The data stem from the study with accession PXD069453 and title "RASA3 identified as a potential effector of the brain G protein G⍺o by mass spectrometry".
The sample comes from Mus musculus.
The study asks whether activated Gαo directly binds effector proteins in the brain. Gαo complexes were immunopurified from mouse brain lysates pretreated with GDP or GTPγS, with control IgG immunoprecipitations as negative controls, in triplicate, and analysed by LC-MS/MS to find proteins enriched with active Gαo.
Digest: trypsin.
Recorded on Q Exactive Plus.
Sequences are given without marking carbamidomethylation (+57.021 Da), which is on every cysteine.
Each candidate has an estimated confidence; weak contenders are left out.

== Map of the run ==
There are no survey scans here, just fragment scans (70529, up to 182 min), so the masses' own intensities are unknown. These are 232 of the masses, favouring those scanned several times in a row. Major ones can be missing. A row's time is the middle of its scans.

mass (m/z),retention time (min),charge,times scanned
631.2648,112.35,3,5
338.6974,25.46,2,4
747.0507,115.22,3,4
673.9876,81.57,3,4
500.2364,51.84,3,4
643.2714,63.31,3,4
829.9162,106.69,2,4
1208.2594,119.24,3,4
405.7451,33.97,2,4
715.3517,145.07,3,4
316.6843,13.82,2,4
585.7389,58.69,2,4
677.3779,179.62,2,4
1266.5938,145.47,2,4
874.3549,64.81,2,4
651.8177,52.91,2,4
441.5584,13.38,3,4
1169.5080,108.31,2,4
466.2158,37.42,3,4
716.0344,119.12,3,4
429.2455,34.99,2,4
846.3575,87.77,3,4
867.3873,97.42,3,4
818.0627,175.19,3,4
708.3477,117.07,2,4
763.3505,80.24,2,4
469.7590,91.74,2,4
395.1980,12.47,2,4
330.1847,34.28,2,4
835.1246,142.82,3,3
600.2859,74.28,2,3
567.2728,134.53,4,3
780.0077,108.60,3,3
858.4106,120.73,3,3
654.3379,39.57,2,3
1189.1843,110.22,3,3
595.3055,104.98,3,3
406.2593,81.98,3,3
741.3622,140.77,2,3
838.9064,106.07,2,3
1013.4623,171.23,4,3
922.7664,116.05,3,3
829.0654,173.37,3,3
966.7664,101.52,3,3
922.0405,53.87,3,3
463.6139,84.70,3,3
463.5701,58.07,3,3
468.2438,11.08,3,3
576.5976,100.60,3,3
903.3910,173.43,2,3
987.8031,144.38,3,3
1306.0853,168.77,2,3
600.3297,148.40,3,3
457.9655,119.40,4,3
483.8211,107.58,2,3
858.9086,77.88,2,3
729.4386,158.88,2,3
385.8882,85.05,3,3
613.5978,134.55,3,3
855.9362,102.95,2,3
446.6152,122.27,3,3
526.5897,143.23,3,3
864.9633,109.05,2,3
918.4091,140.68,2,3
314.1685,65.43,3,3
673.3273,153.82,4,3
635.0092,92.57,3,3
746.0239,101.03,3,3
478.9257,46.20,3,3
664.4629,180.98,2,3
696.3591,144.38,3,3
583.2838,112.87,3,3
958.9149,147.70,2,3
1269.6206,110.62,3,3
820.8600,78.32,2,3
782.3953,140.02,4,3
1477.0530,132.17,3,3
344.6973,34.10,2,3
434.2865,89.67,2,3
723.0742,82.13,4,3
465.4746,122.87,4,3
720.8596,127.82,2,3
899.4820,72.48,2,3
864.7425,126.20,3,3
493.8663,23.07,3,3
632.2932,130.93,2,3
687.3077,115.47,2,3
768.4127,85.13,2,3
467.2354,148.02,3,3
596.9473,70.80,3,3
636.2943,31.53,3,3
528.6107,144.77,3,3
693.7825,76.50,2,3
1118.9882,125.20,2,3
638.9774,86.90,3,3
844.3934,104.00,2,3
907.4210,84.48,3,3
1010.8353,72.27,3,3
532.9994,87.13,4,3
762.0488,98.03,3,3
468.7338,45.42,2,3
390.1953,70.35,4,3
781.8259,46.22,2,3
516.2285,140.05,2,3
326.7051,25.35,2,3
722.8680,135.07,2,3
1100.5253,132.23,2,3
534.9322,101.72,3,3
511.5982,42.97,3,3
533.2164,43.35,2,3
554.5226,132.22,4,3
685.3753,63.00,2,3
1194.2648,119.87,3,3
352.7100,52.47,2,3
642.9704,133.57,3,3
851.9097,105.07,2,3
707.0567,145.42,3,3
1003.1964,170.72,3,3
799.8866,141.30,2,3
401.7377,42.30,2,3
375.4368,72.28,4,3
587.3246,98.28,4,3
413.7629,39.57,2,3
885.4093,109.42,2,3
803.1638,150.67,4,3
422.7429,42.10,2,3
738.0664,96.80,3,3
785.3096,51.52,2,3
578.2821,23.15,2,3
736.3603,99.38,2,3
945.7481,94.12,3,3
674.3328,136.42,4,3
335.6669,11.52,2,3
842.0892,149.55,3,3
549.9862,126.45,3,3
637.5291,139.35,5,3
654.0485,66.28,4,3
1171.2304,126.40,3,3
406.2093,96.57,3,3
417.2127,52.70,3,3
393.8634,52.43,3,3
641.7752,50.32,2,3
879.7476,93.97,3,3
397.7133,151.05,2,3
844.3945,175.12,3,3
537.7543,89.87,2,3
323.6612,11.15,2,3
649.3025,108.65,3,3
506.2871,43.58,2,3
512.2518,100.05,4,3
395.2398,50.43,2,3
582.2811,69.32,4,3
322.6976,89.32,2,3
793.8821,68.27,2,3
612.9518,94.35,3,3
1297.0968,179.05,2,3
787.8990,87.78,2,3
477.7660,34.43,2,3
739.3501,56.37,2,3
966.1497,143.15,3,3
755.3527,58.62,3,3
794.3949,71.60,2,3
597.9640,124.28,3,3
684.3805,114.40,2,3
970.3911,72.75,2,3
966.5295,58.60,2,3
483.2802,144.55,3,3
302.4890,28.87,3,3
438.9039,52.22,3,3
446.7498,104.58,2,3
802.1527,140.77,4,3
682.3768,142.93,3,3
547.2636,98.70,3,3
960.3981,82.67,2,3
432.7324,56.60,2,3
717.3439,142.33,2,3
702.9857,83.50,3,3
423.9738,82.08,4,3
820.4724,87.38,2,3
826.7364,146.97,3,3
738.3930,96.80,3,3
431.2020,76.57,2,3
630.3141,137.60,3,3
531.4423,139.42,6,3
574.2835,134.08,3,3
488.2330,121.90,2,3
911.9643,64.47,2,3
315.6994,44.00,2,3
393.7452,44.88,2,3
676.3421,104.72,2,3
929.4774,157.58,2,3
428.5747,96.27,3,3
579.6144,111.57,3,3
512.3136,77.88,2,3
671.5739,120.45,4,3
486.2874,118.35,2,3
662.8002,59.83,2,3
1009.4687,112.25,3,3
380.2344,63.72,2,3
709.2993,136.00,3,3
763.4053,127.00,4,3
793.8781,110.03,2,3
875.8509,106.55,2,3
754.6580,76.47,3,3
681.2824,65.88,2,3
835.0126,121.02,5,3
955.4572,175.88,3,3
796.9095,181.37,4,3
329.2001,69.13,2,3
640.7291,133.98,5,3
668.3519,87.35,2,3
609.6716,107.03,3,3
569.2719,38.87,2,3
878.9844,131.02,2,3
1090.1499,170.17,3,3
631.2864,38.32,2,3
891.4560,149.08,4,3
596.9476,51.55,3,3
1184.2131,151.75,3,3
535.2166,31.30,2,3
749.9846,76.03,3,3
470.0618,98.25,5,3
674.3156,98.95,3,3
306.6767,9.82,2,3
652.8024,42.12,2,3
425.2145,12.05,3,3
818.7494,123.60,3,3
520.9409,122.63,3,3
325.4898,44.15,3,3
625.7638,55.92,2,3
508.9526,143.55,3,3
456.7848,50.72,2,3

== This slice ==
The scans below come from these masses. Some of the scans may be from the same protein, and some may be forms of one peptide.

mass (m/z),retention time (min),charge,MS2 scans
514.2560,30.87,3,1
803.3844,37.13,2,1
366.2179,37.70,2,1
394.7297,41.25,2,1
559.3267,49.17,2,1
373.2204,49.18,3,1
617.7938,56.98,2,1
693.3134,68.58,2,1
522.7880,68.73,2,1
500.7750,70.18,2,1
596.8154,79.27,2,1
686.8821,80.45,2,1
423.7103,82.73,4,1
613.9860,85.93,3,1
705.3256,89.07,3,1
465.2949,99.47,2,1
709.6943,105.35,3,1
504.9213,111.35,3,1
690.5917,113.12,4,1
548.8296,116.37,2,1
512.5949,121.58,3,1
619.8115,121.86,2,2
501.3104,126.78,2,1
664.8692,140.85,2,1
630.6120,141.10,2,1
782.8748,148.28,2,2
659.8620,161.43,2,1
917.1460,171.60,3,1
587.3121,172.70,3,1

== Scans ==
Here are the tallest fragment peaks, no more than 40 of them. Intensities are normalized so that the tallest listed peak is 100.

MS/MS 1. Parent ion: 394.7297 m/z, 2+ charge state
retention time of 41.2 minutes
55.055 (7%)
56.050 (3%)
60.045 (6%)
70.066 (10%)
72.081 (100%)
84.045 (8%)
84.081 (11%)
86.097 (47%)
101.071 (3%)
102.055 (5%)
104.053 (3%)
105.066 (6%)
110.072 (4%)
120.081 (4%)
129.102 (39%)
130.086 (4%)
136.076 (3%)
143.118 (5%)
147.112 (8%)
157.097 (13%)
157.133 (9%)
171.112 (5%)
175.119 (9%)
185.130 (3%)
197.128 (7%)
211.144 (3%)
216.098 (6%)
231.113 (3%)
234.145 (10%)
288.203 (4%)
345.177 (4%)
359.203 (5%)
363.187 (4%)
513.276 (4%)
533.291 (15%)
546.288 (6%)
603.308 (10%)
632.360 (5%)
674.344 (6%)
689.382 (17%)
Peptide matches:
* VGVGLESK: 0.99
From: Tripartite motif-containing protein 46 (Trim46, Q7TNM2)
Fragment ions: y1 (147.112); y2 (234.145); y3 (363.187); y5 (533.291); y6 (632.360); y7 (689.382); b2 (157.097); y1-NH3 (130.086); y3-H2O (345.177); a2 (129.102); internal-GL-CO (143.118); internal-GL (171.112); S immonium (60.045); V immonium (72.081); E-H2O immonium (84.045); K-NH3 immonium (84.081); L/I immonium (86.097); E immonium (102.055)

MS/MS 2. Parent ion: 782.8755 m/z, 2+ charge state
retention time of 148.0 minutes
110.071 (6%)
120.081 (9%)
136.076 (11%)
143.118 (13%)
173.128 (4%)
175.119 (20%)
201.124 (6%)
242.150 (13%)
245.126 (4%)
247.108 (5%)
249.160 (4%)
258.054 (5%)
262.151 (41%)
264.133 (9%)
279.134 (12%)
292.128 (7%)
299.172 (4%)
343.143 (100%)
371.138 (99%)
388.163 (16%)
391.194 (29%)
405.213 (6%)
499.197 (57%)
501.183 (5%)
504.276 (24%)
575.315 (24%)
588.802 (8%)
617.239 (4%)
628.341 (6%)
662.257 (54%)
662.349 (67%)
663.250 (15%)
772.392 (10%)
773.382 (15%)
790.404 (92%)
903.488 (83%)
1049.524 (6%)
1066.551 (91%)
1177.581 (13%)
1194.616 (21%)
Peptide matches: unassigned

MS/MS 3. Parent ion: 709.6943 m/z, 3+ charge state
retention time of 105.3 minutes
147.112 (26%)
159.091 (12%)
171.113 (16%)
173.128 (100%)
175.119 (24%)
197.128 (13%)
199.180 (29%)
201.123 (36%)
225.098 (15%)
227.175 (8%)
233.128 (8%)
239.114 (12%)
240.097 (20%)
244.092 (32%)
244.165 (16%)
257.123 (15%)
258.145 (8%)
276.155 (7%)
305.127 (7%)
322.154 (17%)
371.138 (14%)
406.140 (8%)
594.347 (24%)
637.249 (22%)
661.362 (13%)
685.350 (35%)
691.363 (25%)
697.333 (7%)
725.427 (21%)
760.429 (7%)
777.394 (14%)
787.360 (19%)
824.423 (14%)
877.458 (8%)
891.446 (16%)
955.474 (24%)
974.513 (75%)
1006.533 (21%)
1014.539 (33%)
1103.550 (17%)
Peptide matches:
* SLQQMVLSHEPSVTSVQEK: 0.90
From: Nesprin-1 (Syne1, Q6ZWR6)
Fragment ions: y1 (147.112); y2 (276.155); y6 (691.363); y8 (877.458); y9 (974.513); y10 (1103.550); b2 (201.123); y2-H2O (258.145); y16-NH3^2+ (891.446); y17-NH3^2+ (955.474); a2 (173.128); internal-SH (225.098); internal-QQ (257.123)

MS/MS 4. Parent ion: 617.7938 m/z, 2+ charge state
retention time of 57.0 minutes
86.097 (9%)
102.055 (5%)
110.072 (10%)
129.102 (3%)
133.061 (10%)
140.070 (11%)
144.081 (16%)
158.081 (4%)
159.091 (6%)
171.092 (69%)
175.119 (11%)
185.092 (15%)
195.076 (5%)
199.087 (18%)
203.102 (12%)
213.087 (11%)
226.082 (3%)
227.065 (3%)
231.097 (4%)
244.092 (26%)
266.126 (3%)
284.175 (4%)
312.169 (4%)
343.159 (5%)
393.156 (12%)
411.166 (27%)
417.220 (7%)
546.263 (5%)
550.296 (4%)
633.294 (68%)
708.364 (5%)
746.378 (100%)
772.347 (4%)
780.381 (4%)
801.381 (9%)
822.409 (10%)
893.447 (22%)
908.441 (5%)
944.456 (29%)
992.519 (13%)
Peptide matches: unknown
Several fragments fit a peptide of similar m/z: DQVANSAFVER [z=2] - y1 (175.119); b2 (244.092); b3 (343.159); y4 (550.296); y6 (708.364); y7 (822.409); y8 (893.447); y9 (992.519)

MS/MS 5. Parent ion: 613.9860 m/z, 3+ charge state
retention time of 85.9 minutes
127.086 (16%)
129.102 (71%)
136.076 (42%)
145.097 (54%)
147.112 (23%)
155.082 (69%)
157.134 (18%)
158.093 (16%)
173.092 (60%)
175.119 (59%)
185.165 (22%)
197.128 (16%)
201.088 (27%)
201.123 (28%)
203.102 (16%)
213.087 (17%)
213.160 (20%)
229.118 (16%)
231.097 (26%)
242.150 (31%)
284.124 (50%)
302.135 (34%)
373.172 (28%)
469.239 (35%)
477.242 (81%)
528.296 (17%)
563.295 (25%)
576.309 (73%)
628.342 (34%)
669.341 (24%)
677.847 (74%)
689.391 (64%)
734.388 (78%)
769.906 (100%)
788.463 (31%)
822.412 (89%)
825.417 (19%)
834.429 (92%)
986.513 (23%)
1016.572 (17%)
Peptide matches:
* ATEALQTFRPAASSSFR: 0.90
From: Tripartite motif-containing protein 46 (Trim46, Q7TNM2)
Fragment ions: y1 (175.119); y8 (822.412); y10^2+ (563.295); y12^2+ (677.847); y13^2+ (734.388); y14^2+ (769.906); y15^2+ (834.429); b2 (173.092); b3 (302.135); b4 (373.172); y1-NH3 (158.093); y15-H2O^2+ (825.417); b2-H2O (155.082); b3-H2O (284.124); a2 (145.097); internal-EA (201.088); internal-TE-CO (203.102); internal-TE-H2O (213.087); internal-TE (231.097); internal-LQ (242.150)
Likely interfering peptide: LDKSQIHDIVLVGGSTR [z=3] - b2 (229.118); y5 (477.242); y6 (576.309); y7 (689.391); y8 (788.463); y10 (1016.572)

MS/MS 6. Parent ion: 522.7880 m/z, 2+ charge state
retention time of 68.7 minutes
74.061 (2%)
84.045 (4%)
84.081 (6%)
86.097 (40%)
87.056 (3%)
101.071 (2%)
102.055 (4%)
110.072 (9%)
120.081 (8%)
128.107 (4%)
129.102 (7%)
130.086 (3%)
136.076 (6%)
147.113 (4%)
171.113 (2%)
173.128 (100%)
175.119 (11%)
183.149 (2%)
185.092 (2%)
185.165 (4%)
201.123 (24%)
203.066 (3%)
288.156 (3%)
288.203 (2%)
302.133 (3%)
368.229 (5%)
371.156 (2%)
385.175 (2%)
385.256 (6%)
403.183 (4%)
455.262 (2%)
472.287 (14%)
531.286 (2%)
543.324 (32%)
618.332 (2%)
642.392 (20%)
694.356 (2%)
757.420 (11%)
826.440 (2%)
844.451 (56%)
Peptide matches:
* SISDVASPIR: 0.99
From: 480-kDa ankyrinG (Ank3, W6PPR4)
Fragment ions: y1 (175.119); y2 (288.203); y3 (385.256); y4 (472.287); y5 (543.324); y6 (642.392); y7 (757.420); y8 (844.451); b2 (201.123); b3 (288.156); b4 (403.183); y3-NH3 (368.229); y4-NH3 (455.262); y8-H2O (826.440); b4-H2O (385.175); a2 (173.128); internal-VA (171.113); internal-SP (185.092); internal-SD (203.066); internal-SDV (302.133); L/I immonium (86.097)

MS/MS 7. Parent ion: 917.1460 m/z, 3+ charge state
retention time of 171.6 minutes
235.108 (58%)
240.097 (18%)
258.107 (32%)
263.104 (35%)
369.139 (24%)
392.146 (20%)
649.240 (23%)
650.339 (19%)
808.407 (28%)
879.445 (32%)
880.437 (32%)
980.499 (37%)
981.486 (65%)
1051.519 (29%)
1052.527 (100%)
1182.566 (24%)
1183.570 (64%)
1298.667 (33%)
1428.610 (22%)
Peptide matches: no reliable match

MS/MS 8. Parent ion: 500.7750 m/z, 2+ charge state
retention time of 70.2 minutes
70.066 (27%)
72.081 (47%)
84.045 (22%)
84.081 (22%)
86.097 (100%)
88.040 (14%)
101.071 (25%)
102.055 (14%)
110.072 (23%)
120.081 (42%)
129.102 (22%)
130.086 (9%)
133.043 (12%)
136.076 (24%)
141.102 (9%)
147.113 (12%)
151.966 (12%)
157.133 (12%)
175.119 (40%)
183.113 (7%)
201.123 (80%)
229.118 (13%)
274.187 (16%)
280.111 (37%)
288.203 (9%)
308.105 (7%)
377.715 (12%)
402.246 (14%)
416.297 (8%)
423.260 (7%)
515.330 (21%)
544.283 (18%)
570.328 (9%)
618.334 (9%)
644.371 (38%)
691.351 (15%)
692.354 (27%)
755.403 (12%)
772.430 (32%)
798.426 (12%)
Peptide matches:
* DLQELQVR: 0.99
From: Nesprin-1 (Syne1, Q6ZWR6)
Fragment ions: y1 (175.119); y2 (274.187); y3 (402.246); y4 (515.330); y5 (644.371); y6 (772.430); b2 (229.118); y6-NH3 (755.403); y6-H2O^2+ (377.715); a1 (88.040); a2 (201.123); V immonium (72.081); E-H2O immonium (84.045); L/I immonium (86.097); Q immonium (101.071); E immonium (102.055)

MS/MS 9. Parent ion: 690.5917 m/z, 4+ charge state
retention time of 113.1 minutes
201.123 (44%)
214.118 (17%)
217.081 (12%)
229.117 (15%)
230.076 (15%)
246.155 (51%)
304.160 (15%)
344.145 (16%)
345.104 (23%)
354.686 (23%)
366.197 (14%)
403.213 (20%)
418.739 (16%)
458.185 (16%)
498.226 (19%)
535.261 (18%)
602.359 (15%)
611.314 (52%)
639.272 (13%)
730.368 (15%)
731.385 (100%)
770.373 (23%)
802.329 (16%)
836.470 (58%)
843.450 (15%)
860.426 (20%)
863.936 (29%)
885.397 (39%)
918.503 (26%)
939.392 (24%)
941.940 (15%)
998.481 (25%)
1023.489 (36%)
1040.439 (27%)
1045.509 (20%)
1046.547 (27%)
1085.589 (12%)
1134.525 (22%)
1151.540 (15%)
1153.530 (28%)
Peptide matches:
* VNDDLISEFPDKFGSCVPHTTRPK: 0.60
From: Disks large homolog 1 (Dlg1, Q811D0), if the peptide is right
Fragment ions: y5 (602.359); y7 (836.470); y7^2+ (418.739); y15^2+ (863.936); y18^2+ (1045.509); b2 (214.118); y11-H2O^2+ (611.314); internal-DDL (344.145); internal-NDD (345.104); internal-NDDL (458.185)

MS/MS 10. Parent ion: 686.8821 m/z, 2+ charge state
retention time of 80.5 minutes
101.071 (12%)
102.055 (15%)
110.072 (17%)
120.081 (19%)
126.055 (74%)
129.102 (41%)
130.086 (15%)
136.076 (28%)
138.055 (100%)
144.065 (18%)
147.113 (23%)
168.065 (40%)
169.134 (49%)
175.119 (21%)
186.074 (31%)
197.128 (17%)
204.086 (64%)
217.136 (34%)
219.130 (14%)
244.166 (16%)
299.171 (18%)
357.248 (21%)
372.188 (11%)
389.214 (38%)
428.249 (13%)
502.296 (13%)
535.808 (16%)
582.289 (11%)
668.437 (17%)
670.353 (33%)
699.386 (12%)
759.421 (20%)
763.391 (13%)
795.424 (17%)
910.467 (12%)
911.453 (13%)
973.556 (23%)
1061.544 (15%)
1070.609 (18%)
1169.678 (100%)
Peptide matches:
* VPTITEATPIK + O-linked sugar of composition HexNAc1 (+203.079 Da) (site open): 0.90
From: 480-kDa ankyrinG (Ank3, W6PPR4)
Fragment ions: y1 (147.113); y3 (357.248); y7 (759.421); y9 (973.556); y10 (1070.609); y10^2+ (535.808); b2 (197.128); y1-H2O (129.102); y1-NH3 (130.086); y8-NH3^2+ (428.249); b8-H2O (795.424); a2 (169.134); HexNAc fragment oxonium (138.055); HexNAc fragment oxonium (144.065); HexNAc-2H2O oxonium (168.065); HexNAc-H2O oxonium (186.074); HexNAc oxonium (204.086); Y0 (1169.678); E immonium (102.055)

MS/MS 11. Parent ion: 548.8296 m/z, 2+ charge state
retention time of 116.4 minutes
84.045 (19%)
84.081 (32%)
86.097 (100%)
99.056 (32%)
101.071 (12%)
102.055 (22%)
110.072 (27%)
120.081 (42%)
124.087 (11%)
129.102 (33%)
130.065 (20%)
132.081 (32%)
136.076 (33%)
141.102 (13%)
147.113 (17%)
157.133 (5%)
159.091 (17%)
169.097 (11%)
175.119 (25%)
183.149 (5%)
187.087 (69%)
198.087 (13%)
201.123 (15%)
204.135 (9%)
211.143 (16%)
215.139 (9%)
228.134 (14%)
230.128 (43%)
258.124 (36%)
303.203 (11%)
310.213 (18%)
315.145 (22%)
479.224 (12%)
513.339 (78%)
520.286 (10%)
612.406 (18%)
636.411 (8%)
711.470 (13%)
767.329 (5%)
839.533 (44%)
Peptide matches:
* AWGAVVPLVGK: 0.99
From: CYFIP-related Rac1 interactor B (Cyrib, Q921M7)
Fragment ions: y1 (147.113); y2 (204.135); y3 (303.203); y5 (513.339); y6 (612.406); y7 (711.470); y9 (839.533); b2 (258.124); b3 (315.145); y1-H2O (129.102); a2 (230.128); internal-PL-CO (183.149); internal-PL (211.143); internal-GAV (228.134); internal-VPL (310.213); K-NH3 immonium (84.081); L/I immonium (86.097); W immonium (159.091)

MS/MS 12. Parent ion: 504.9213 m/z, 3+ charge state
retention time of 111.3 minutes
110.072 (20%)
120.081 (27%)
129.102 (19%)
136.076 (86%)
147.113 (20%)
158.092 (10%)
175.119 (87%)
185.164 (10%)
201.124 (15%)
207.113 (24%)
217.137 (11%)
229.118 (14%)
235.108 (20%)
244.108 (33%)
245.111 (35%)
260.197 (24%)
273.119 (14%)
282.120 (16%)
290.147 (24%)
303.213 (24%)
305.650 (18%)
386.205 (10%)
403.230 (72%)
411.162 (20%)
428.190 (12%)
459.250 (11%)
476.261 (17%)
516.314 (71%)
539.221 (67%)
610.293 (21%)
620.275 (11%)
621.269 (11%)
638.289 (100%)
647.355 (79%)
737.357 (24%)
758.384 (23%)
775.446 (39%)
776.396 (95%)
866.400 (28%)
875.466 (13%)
Peptide matches:
* SGHEQVVEMLLDR: 0.99
From: 480-kDa ankyrinG (Ank3, W6PPR4)
Fragment ions: y1 (175.119); y2 (290.147); y3 (403.230); y4 (516.314); y5 (647.355); y6 (776.396); y7 (875.466); b3 (282.120); b4 (411.162); b5 (539.221); b6 (638.289); b7 (737.357); b8 (866.400); y1-NH3 (158.092); y2-NH3 (273.119); y3-NH3 (386.205); y6-H2O (758.384); b6-H2O (620.275); b6-NH3 (621.269); a6 (610.293); internal-VE-CO (201.124); internal-VE (229.118); H immonium (110.072)

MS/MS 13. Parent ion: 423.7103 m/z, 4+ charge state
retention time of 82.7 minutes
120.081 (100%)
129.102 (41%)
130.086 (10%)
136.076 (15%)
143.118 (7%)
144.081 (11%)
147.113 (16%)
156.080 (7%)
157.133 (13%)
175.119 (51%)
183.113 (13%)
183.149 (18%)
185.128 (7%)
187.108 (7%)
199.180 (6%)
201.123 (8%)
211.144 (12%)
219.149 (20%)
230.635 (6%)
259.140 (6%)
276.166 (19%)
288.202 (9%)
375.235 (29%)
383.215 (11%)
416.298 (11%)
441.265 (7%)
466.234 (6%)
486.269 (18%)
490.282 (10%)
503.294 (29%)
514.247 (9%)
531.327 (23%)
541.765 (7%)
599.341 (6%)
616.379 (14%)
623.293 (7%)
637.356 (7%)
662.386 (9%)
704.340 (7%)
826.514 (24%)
Peptide matches: unidentified

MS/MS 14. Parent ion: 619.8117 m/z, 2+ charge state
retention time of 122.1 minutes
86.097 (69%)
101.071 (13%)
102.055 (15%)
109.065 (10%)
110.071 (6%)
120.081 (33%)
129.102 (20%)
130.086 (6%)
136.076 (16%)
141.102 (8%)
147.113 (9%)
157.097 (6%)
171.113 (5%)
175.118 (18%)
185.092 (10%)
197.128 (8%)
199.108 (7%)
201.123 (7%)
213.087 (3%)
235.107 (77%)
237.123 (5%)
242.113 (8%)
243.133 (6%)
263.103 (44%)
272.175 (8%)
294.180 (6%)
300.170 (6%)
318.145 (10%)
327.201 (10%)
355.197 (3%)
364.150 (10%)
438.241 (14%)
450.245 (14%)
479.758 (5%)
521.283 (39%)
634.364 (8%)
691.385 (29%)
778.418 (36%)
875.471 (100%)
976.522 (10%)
Peptide matches:
* DFTPSGIAGAFR: 0.99
From: ATP synthase F(0) complex subunit f, mitochondrial (Atp5mf, P56135)
Fragment ions: y1 (175.118); y4 (450.245); y5 (521.283); y6 (634.364); y7 (691.385); y8 (778.418); y9 (875.471); y9^2+ (438.241); y10 (976.522); b2 (263.103); b3 (364.150); y10-H2O^2+ (479.758); a2 (235.107); internal-PS-CO (157.097); internal-GI (171.113); internal-PS (185.092); internal-TP (199.108); internal-PSG (242.113); internal-PSGI (355.197); L/I immonium (86.097); F immonium (120.081)

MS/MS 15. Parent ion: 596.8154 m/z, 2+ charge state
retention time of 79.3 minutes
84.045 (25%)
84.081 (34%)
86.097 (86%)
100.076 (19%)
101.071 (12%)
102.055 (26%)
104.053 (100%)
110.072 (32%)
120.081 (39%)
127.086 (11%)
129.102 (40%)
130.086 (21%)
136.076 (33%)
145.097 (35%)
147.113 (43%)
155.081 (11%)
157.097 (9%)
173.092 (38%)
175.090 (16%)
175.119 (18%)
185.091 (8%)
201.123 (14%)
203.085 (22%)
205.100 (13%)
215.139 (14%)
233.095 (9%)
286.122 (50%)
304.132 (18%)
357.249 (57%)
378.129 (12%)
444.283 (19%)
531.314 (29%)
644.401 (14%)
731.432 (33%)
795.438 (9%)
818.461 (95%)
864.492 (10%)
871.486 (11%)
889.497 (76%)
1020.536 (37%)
Peptide matches:
* ATMASSLSSPLK: 0.99
From: 480-kDa ankyrinG (Ank3, W6PPR4)
Fragment ions: y1 (147.113); y3 (357.249); y4 (444.283); y5 (531.314); y6 (644.401); y7 (731.432); y8 (818.461); y9 (889.497); y10 (1020.536); b2 (173.092); b3 (304.132); y1-H2O (129.102); y1-NH3 (130.086); y9-H2O (871.486); b2-H2O (155.081); b3-H2O (286.122); a2 (145.097); internal-SP-CO (157.097); internal-MA-CO (175.090); internal-SP (185.091); internal-SL (201.123); internal-MA (203.085); internal-TM-CO (205.100); internal-TM (233.095); K-NH3 immonium (84.081); L/I immonium (86.097); M immonium (104.053)

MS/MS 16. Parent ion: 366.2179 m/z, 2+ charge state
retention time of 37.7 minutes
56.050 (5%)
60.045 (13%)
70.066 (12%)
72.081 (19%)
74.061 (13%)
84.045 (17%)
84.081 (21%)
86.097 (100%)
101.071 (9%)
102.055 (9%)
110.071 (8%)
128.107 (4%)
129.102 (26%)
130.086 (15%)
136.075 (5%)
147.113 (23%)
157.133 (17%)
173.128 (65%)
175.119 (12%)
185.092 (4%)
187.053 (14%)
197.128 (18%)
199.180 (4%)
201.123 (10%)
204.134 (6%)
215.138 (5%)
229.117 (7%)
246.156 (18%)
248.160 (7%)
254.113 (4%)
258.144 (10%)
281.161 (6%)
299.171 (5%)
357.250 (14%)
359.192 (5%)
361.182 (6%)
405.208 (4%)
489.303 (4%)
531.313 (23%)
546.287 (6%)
Peptide matches:
* TVSSPIK: 0.75
From: 480-kDa ankyrinG (Ank3, W6PPR4), if the peptide is right
Fragment ions: y1 (147.113); y3 (357.250); y5 (531.313); b2 (201.123); y1-H2O (129.102); y1-NH3 (130.086); a1 (74.061); a2 (173.128); internal-SP (185.092); S immonium (60.045); P immonium (70.066); V immonium (72.081); K-NH3 immonium (84.081); L/I immonium (86.097)

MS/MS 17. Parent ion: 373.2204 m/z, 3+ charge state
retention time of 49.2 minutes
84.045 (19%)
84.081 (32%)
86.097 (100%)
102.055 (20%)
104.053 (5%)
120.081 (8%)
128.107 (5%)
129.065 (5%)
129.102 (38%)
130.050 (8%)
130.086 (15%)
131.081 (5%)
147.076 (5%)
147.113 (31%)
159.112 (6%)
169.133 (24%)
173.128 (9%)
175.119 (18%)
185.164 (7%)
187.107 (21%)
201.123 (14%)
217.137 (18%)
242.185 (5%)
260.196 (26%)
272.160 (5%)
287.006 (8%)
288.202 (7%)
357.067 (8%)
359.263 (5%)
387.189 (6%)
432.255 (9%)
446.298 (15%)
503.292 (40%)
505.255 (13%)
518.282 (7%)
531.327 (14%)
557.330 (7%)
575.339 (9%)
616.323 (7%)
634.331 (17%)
Peptide matches:
* LKETAESVLK: 0.99
From: Heat shock 70 kDa protein 4 (Hspa4, Q61316)
Fragment ions: y1 (147.113); y2 (260.196); y3 (359.263); y4 (446.298); y5 (575.339); b2 (242.185); b5^2+ (272.160); y1-H2O (129.102); y1-NH3 (130.086); y5-H2O (557.330); internal-AESV (387.189); E-H2O immonium (84.045); K-NH3 immonium (84.081); L/I immonium (86.097); E immonium (102.055)

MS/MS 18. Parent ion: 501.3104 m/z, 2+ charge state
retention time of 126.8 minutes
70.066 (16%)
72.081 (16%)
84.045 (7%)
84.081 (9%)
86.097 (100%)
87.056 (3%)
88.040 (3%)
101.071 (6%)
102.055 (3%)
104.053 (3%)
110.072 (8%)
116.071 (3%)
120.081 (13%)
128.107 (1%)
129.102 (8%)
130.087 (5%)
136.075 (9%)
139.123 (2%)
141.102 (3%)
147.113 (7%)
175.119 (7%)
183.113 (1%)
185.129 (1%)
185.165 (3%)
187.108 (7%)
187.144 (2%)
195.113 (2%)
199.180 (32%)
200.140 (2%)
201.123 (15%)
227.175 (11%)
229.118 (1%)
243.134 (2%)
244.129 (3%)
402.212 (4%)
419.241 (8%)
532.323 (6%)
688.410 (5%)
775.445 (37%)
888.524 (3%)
Peptide matches:
* LLSGVLPFR: 0.99
From: Nesprin-1 (Syne1, Q6ZWR6)
Fragment ions: y1 (175.119); y3 (419.241); y4 (532.323); y6 (688.410); y7 (775.445); y8 (888.524); b2 (227.175); y3-NH3 (402.212); a2 (199.180); internal-LS-H2O (183.113); internal-LS (201.123); internal-SGV (244.129); P immonium (70.066); V immonium (72.081); L/I immonium (86.097); F immonium (120.081)

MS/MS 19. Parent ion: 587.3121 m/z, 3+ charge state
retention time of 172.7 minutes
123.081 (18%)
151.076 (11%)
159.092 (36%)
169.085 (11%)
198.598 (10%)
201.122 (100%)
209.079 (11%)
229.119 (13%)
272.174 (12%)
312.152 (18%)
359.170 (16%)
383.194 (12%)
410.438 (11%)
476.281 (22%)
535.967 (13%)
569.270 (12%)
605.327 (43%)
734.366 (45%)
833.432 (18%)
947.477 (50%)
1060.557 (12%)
Peptide matches:
* DITAWLINVEESLTR: 0.99
From: Nesprin-1 (Syne1, Q6ZWR6)
Fragment ions: y4 (476.281); y5 (605.327); y6 (734.366); y7 (833.432); y8 (947.477); y9 (1060.557); b2 (229.119); y6-NH3^2+ (359.170); b3-H2O (312.152); b4-H2O (383.194); b5-H2O (569.270); a2 (201.122); W immonium (159.092)

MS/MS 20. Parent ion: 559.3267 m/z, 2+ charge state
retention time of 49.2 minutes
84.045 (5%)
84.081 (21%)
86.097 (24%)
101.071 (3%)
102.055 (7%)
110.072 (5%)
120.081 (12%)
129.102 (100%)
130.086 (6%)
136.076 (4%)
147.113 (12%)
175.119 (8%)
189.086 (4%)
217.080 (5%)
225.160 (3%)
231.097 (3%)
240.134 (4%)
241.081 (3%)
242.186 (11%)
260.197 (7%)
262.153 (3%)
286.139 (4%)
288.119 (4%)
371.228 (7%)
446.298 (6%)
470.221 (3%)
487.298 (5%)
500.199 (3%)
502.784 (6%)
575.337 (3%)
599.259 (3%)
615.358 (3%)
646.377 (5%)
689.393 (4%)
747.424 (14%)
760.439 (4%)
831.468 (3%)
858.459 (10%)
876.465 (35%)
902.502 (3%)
The same neutral mass as scan 17, in a different charge state and at about the same time. Shared peaks include that scan's b2, y1, y2, y4 and y5.
Peptide matches:
* LKETAESVLK: 0.99
From: Heat shock 70 kDa protein 4 (Hspa4, Q61316)
Fragment ions: y1 (147.113); y2 (260.197); y4 (446.298); y5 (575.337); y6 (646.377); y7 (747.424); y8 (876.465); y9^2+ (502.784); b2 (242.186); b3 (371.228); b8 (858.459); y1-H2O (129.102); y1-NH3 (130.086); b2-NH3 (225.160); internal-AES (288.119); E-H2O immonium (84.045); K-NH3 immonium (84.081); L/I immonium (86.097); E immonium (102.055)

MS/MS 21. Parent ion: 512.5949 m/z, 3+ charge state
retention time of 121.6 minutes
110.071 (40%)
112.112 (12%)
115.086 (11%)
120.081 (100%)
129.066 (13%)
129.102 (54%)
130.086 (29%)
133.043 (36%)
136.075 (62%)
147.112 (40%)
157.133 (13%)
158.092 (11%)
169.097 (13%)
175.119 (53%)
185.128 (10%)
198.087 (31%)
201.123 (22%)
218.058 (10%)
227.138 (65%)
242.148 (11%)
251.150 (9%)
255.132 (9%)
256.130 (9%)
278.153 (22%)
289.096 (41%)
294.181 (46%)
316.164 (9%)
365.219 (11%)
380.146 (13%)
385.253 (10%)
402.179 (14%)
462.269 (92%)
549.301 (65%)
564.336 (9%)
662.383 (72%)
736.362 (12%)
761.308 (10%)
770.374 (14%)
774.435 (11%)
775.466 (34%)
Peptide matches:
* GCALQCAILSPAFK: 0.99
From: Heat shock 70 kDa protein 4 (Hspa4, Q61316) (or a close relative)
Fragment ions: y1 (147.112); y2 (294.181); y3 (365.219); y4 (462.269); y5 (549.301); y6 (662.383); y7 (775.466); b2 (218.058); b3 (289.096); b4 (402.179); b7 (761.308); y1-H2O (129.102); y1-NH3 (130.086); internal-AL-CO (157.133); internal-PA (169.097); internal-AL (185.128); internal-LS (201.123); internal-LQ (242.148); internal-SPA (256.130); internal-PAF (316.164); F immonium (120.081); C(cam) immonium (133.043)

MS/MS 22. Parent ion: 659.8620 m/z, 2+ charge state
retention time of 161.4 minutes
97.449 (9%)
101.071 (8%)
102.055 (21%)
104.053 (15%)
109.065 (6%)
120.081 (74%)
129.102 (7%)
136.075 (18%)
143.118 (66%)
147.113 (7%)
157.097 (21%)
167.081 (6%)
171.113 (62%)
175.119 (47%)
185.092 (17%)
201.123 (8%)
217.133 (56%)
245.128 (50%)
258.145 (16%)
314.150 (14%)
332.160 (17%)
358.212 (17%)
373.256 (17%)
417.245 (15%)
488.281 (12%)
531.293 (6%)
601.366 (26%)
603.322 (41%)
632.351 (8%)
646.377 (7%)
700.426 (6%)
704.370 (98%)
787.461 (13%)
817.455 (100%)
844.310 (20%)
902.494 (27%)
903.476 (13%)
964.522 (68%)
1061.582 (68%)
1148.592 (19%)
Peptide matches:
* GLSPFLTWLER: 0.99
From: Nesprin-1 (Syne1, Q6ZWR6)
Fragment ions: y1 (175.119); y3 (417.245); y4 (603.322); y5 (704.370); y6 (817.455); y7 (964.522); y8 (1061.582); y8^2+ (531.293); b2 (171.113); b3 (258.145); a2 (143.118); internal-SP-CO (157.097); internal-SP-H2O (167.081); internal-SP (185.092); internal-LS (201.123); internal-PF-CO (217.133); internal-PF (245.128); internal-SPF-H2O (314.150); internal-SPF (332.160); internal-PFL (358.212); E immonium (102.055); F immonium (120.081)

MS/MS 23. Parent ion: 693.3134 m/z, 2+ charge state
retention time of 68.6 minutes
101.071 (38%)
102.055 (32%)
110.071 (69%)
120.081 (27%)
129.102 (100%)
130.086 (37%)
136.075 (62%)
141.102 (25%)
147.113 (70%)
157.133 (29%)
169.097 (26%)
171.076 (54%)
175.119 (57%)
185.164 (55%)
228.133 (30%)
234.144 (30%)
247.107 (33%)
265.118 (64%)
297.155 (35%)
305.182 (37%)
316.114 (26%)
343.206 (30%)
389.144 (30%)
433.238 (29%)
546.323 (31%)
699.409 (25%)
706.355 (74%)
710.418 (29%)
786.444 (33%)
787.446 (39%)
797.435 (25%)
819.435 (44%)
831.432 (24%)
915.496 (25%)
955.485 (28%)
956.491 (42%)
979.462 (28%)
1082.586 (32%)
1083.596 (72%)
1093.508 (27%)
Peptide matches:
* EYNCLCLQASK: 0.99
From: Nesprin-1 (Syne1, Q6ZWR6)
Fragment ions: y1 (147.113); y2 (234.144); y3 (305.182); y4 (433.238); y5 (546.323); y6 (706.355); y7 (819.435); y8 (979.462); y9 (1093.508); y1-H2O (129.102); y1-NH3 (130.086); b3-H2O (389.144); a1 (102.055); a2 (265.118); Q immonium (101.071); Y immonium (136.075)

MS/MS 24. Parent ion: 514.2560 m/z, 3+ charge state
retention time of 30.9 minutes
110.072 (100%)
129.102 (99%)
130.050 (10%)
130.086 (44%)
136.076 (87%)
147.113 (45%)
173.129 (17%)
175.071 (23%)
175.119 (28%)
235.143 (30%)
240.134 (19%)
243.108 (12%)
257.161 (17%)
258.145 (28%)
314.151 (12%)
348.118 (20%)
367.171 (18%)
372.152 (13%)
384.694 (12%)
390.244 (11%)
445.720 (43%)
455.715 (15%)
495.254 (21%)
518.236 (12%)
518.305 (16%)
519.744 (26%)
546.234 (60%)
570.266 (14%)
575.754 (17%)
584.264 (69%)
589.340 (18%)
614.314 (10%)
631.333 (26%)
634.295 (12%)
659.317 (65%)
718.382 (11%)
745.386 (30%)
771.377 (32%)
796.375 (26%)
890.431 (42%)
Peptide matches:
* RMEELHNQEVQK: 0.99
From: Non-POU domain-containing octamer-binding protein (Nono, Q99K48)
Fragment ions: y1 (147.113); y5 (631.333); y6 (745.386); b4 (546.234); b5 (659.317); b6 (796.375); b7^2+ (455.715); b8^2+ (519.744); b9^2+ (584.264); y1-H2O (129.102); y1-NH3 (130.086); y2-H2O (257.161); y2-NH3 (258.145); y5-NH3 (614.314); b9-NH3^2+ (575.754); a4 (518.236); internal-NQ (243.108); internal-NQE (372.152); H immonium (110.072)

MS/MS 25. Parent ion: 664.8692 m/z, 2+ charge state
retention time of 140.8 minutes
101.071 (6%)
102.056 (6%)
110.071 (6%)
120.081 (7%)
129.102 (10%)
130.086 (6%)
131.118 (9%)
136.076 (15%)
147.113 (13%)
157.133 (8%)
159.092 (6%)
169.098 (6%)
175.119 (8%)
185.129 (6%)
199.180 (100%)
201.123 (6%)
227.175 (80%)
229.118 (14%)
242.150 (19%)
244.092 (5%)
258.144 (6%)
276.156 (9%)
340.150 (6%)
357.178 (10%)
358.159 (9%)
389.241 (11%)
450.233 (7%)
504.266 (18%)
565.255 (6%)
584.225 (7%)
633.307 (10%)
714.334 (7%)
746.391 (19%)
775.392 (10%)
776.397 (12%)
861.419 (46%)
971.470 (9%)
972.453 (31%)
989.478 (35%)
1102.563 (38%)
Peptide matches:
* LLIQDLEDLEK: 0.99
From: Nesprin-1 (Syne1, Q6ZWR6)
Fragment ions: y1 (147.113); y2 (276.156); y3 (389.241); y4 (504.266); y5 (633.307); y6 (746.391); y7 (861.419); y8 (989.478); y9 (1102.563); b2 (227.175); y1-H2O (129.102); y1-NH3 (130.086); y2-H2O (258.144); y8-H2O (971.470); y8-NH3 (972.453); a2 (199.180); internal-DL-CO (201.123); internal-DL (229.118); internal-IQ (242.150); internal-QD (244.092); internal-DLE-H2O (340.150); internal-IQD (357.178); internal-DLE (358.159); Q immonium (101.071); E immonium (102.056)

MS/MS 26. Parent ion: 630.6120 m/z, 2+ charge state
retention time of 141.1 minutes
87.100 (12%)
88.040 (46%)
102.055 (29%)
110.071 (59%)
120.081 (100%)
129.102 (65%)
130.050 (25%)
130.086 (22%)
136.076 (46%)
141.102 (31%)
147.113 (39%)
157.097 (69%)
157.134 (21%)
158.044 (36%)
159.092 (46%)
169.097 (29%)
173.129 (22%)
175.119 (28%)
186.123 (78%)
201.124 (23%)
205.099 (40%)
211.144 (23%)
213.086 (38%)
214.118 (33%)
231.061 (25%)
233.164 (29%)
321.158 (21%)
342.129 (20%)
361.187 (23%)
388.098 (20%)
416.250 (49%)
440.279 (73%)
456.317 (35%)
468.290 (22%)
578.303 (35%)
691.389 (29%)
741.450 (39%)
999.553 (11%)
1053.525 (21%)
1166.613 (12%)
Peptide matches: unknown

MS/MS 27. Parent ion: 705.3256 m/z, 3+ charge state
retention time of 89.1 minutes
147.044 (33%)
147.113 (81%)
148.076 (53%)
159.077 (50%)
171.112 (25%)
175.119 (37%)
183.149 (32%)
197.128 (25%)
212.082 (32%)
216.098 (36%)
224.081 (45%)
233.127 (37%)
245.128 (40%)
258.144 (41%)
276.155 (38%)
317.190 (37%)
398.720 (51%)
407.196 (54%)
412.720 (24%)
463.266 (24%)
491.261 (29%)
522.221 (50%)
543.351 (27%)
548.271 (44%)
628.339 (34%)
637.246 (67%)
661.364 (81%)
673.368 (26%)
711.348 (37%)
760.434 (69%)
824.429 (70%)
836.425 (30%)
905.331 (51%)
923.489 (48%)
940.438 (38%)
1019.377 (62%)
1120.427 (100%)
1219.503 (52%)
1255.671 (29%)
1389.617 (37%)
Peptide matches: none found

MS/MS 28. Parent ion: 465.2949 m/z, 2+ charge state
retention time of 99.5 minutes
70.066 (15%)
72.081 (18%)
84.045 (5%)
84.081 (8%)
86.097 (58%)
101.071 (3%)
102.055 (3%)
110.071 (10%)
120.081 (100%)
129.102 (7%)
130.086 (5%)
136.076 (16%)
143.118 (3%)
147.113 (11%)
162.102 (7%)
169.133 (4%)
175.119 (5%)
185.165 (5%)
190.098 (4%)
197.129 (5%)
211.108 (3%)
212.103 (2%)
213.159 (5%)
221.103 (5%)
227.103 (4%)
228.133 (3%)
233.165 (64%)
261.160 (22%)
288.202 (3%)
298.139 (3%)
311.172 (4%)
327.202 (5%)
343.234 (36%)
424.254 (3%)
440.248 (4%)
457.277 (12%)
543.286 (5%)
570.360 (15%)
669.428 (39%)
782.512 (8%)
Peptide matches:
* FLVLNPVK: 0.99
From: MAP/microtubule affinity-regulating kinase 3 (Mark3, Q03141)
Fragment ions: y1 (147.113); y3 (343.234); y4 (457.277); y5 (570.360); y6 (669.428); y7 (782.512); b2 (261.160); y1-H2O (129.102); y1-NH3 (130.086); y4-NH3 (440.248); a2 (233.165); internal-PV-CO (169.133); internal-LV-CO (185.165); internal-PV (197.129); internal-NP (212.103); internal-LV (213.159); internal-LN (228.133); internal-NPV (311.172); internal-VLN (327.202); internal-VLNP (424.254); P immonium (70.066); V immonium (72.081); K-NH3 immonium (84.081); L/I immonium (86.097); F immonium (120.081)

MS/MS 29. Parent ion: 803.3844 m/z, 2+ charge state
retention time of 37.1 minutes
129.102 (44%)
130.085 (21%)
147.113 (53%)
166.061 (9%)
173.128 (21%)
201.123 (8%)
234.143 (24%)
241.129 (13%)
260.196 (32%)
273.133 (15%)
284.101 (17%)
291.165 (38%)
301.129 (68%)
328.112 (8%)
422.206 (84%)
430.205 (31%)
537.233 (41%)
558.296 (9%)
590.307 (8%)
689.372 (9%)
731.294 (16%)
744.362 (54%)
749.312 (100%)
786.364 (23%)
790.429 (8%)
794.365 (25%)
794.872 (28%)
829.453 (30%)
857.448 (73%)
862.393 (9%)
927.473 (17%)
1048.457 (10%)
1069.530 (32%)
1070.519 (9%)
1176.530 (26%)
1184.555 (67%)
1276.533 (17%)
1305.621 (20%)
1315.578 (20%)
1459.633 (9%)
Peptide matches:
* TRGDKGEIPDDMGSK: 0.99
From: Disks large homolog 1 (Dlg1, Q811D0)
Fragment ions: y1 (147.113); y2 (234.143); y3 (291.165); y4 (422.206); y5 (537.233); y7 (749.312); y8 (862.393); y10 (1048.457); b4 (430.205); b5 (558.296); b7 (744.362); b8 (857.448); b10 (1069.530); b11 (1184.555); b12 (1315.578); b14 (1459.633); y1-H2O (129.102); y1-NH3 (130.085); y7-H2O (731.294); b2-NH3 (241.129); a8 (829.453); precursor-H2O^2+ (794.365); precursor-NH3^2+ (794.872); internal-PDD (328.112)

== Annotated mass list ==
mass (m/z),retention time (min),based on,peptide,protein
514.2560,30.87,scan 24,RMEELHNQEVQK,Nono
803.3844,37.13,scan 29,TRGDKGEIPDDMGSK,Dlg1
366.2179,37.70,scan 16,TVSSPIK (uncertain),"Ank3, if the peptide is right"
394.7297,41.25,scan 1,VGVGLESK,Trim46
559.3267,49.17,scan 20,LKETAESVLK,Hspa4
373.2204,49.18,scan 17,LKETAESVLK,Hspa4
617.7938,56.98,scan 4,unknown,-
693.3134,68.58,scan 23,EYNCLCLQASK,Syne1
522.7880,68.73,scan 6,SISDVASPIR,Ank3
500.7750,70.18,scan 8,DLQELQVR,Syne1
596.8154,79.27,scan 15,ATMASSLSSPLK,Ank3
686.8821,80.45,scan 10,VPTITEATPIK with O-linked sugar of composition HexNAc1 (+203.079 Da); the site is not settled,Ank3
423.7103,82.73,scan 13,unknown,-
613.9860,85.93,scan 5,ATEALQTFRPAASSSFR,Trim46
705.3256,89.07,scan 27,unknown,-
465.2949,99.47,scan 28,FLVLNPVK,Mark3
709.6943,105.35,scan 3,SLQQMVLSHEPSVTSVQEK,Syne1
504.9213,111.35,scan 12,SGHEQVVEMLLDR,Ank3
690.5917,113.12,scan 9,VNDDLISEFPDKFGSCVPHTTRPK (uncertain),"Dlg1, if the peptide is right"
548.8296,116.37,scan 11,AWGAVVPLVGK,Cyrib
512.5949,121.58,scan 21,GCALQCAILSPAFK,Hspa4 (or a close relative)
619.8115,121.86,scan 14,DFTPSGIAGAFR,Atp5mf
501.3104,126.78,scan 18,LLSGVLPFR,Syne1
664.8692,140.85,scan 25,LLIQDLEDLEK,Syne1
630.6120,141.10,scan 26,unknown,-
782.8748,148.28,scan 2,unknown,-
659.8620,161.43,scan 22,GLSPFLTWLER,Syne1
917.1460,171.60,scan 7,unknown,-
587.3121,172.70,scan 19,DITAWLINVEESLTR,Syne1

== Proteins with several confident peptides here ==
- Scans 1 and 5: 2 peptides of Tripartite motif-containing protein 46 (Trim46, Q7TNM2). These scans cover residues 392-408 and 607-614 of its 759 residues.
- Scans 3, 8, 18, 19, 22, 23 and 25: 7 peptides of Nesprin-1 (Syne1, Q6ZWR6). These scans cover residues 744-754, 1661-1671, 2313-2327, 3044-3054, 3532-3539, 3859-3877 and 6335-6343 of its 8799 residues.
- Scans 6, 10, 12 and 15: 4 peptides of 480-kDa ankyrinG (Ank3, W6PPR4). These scans cover residues 311-323, 1562-1571, 1601-1611 and 1693-1704 of its 4332 residues. Scan 16 may belong here too.
- Scans 17, 20 and 21: 2 peptides of Heat shock 70 kDa protein 4 (Hspa4, Q61316). These scans cover residues 125-134 and 375-388 of its 841 residues. 1 of the peptides could also come from a close relative.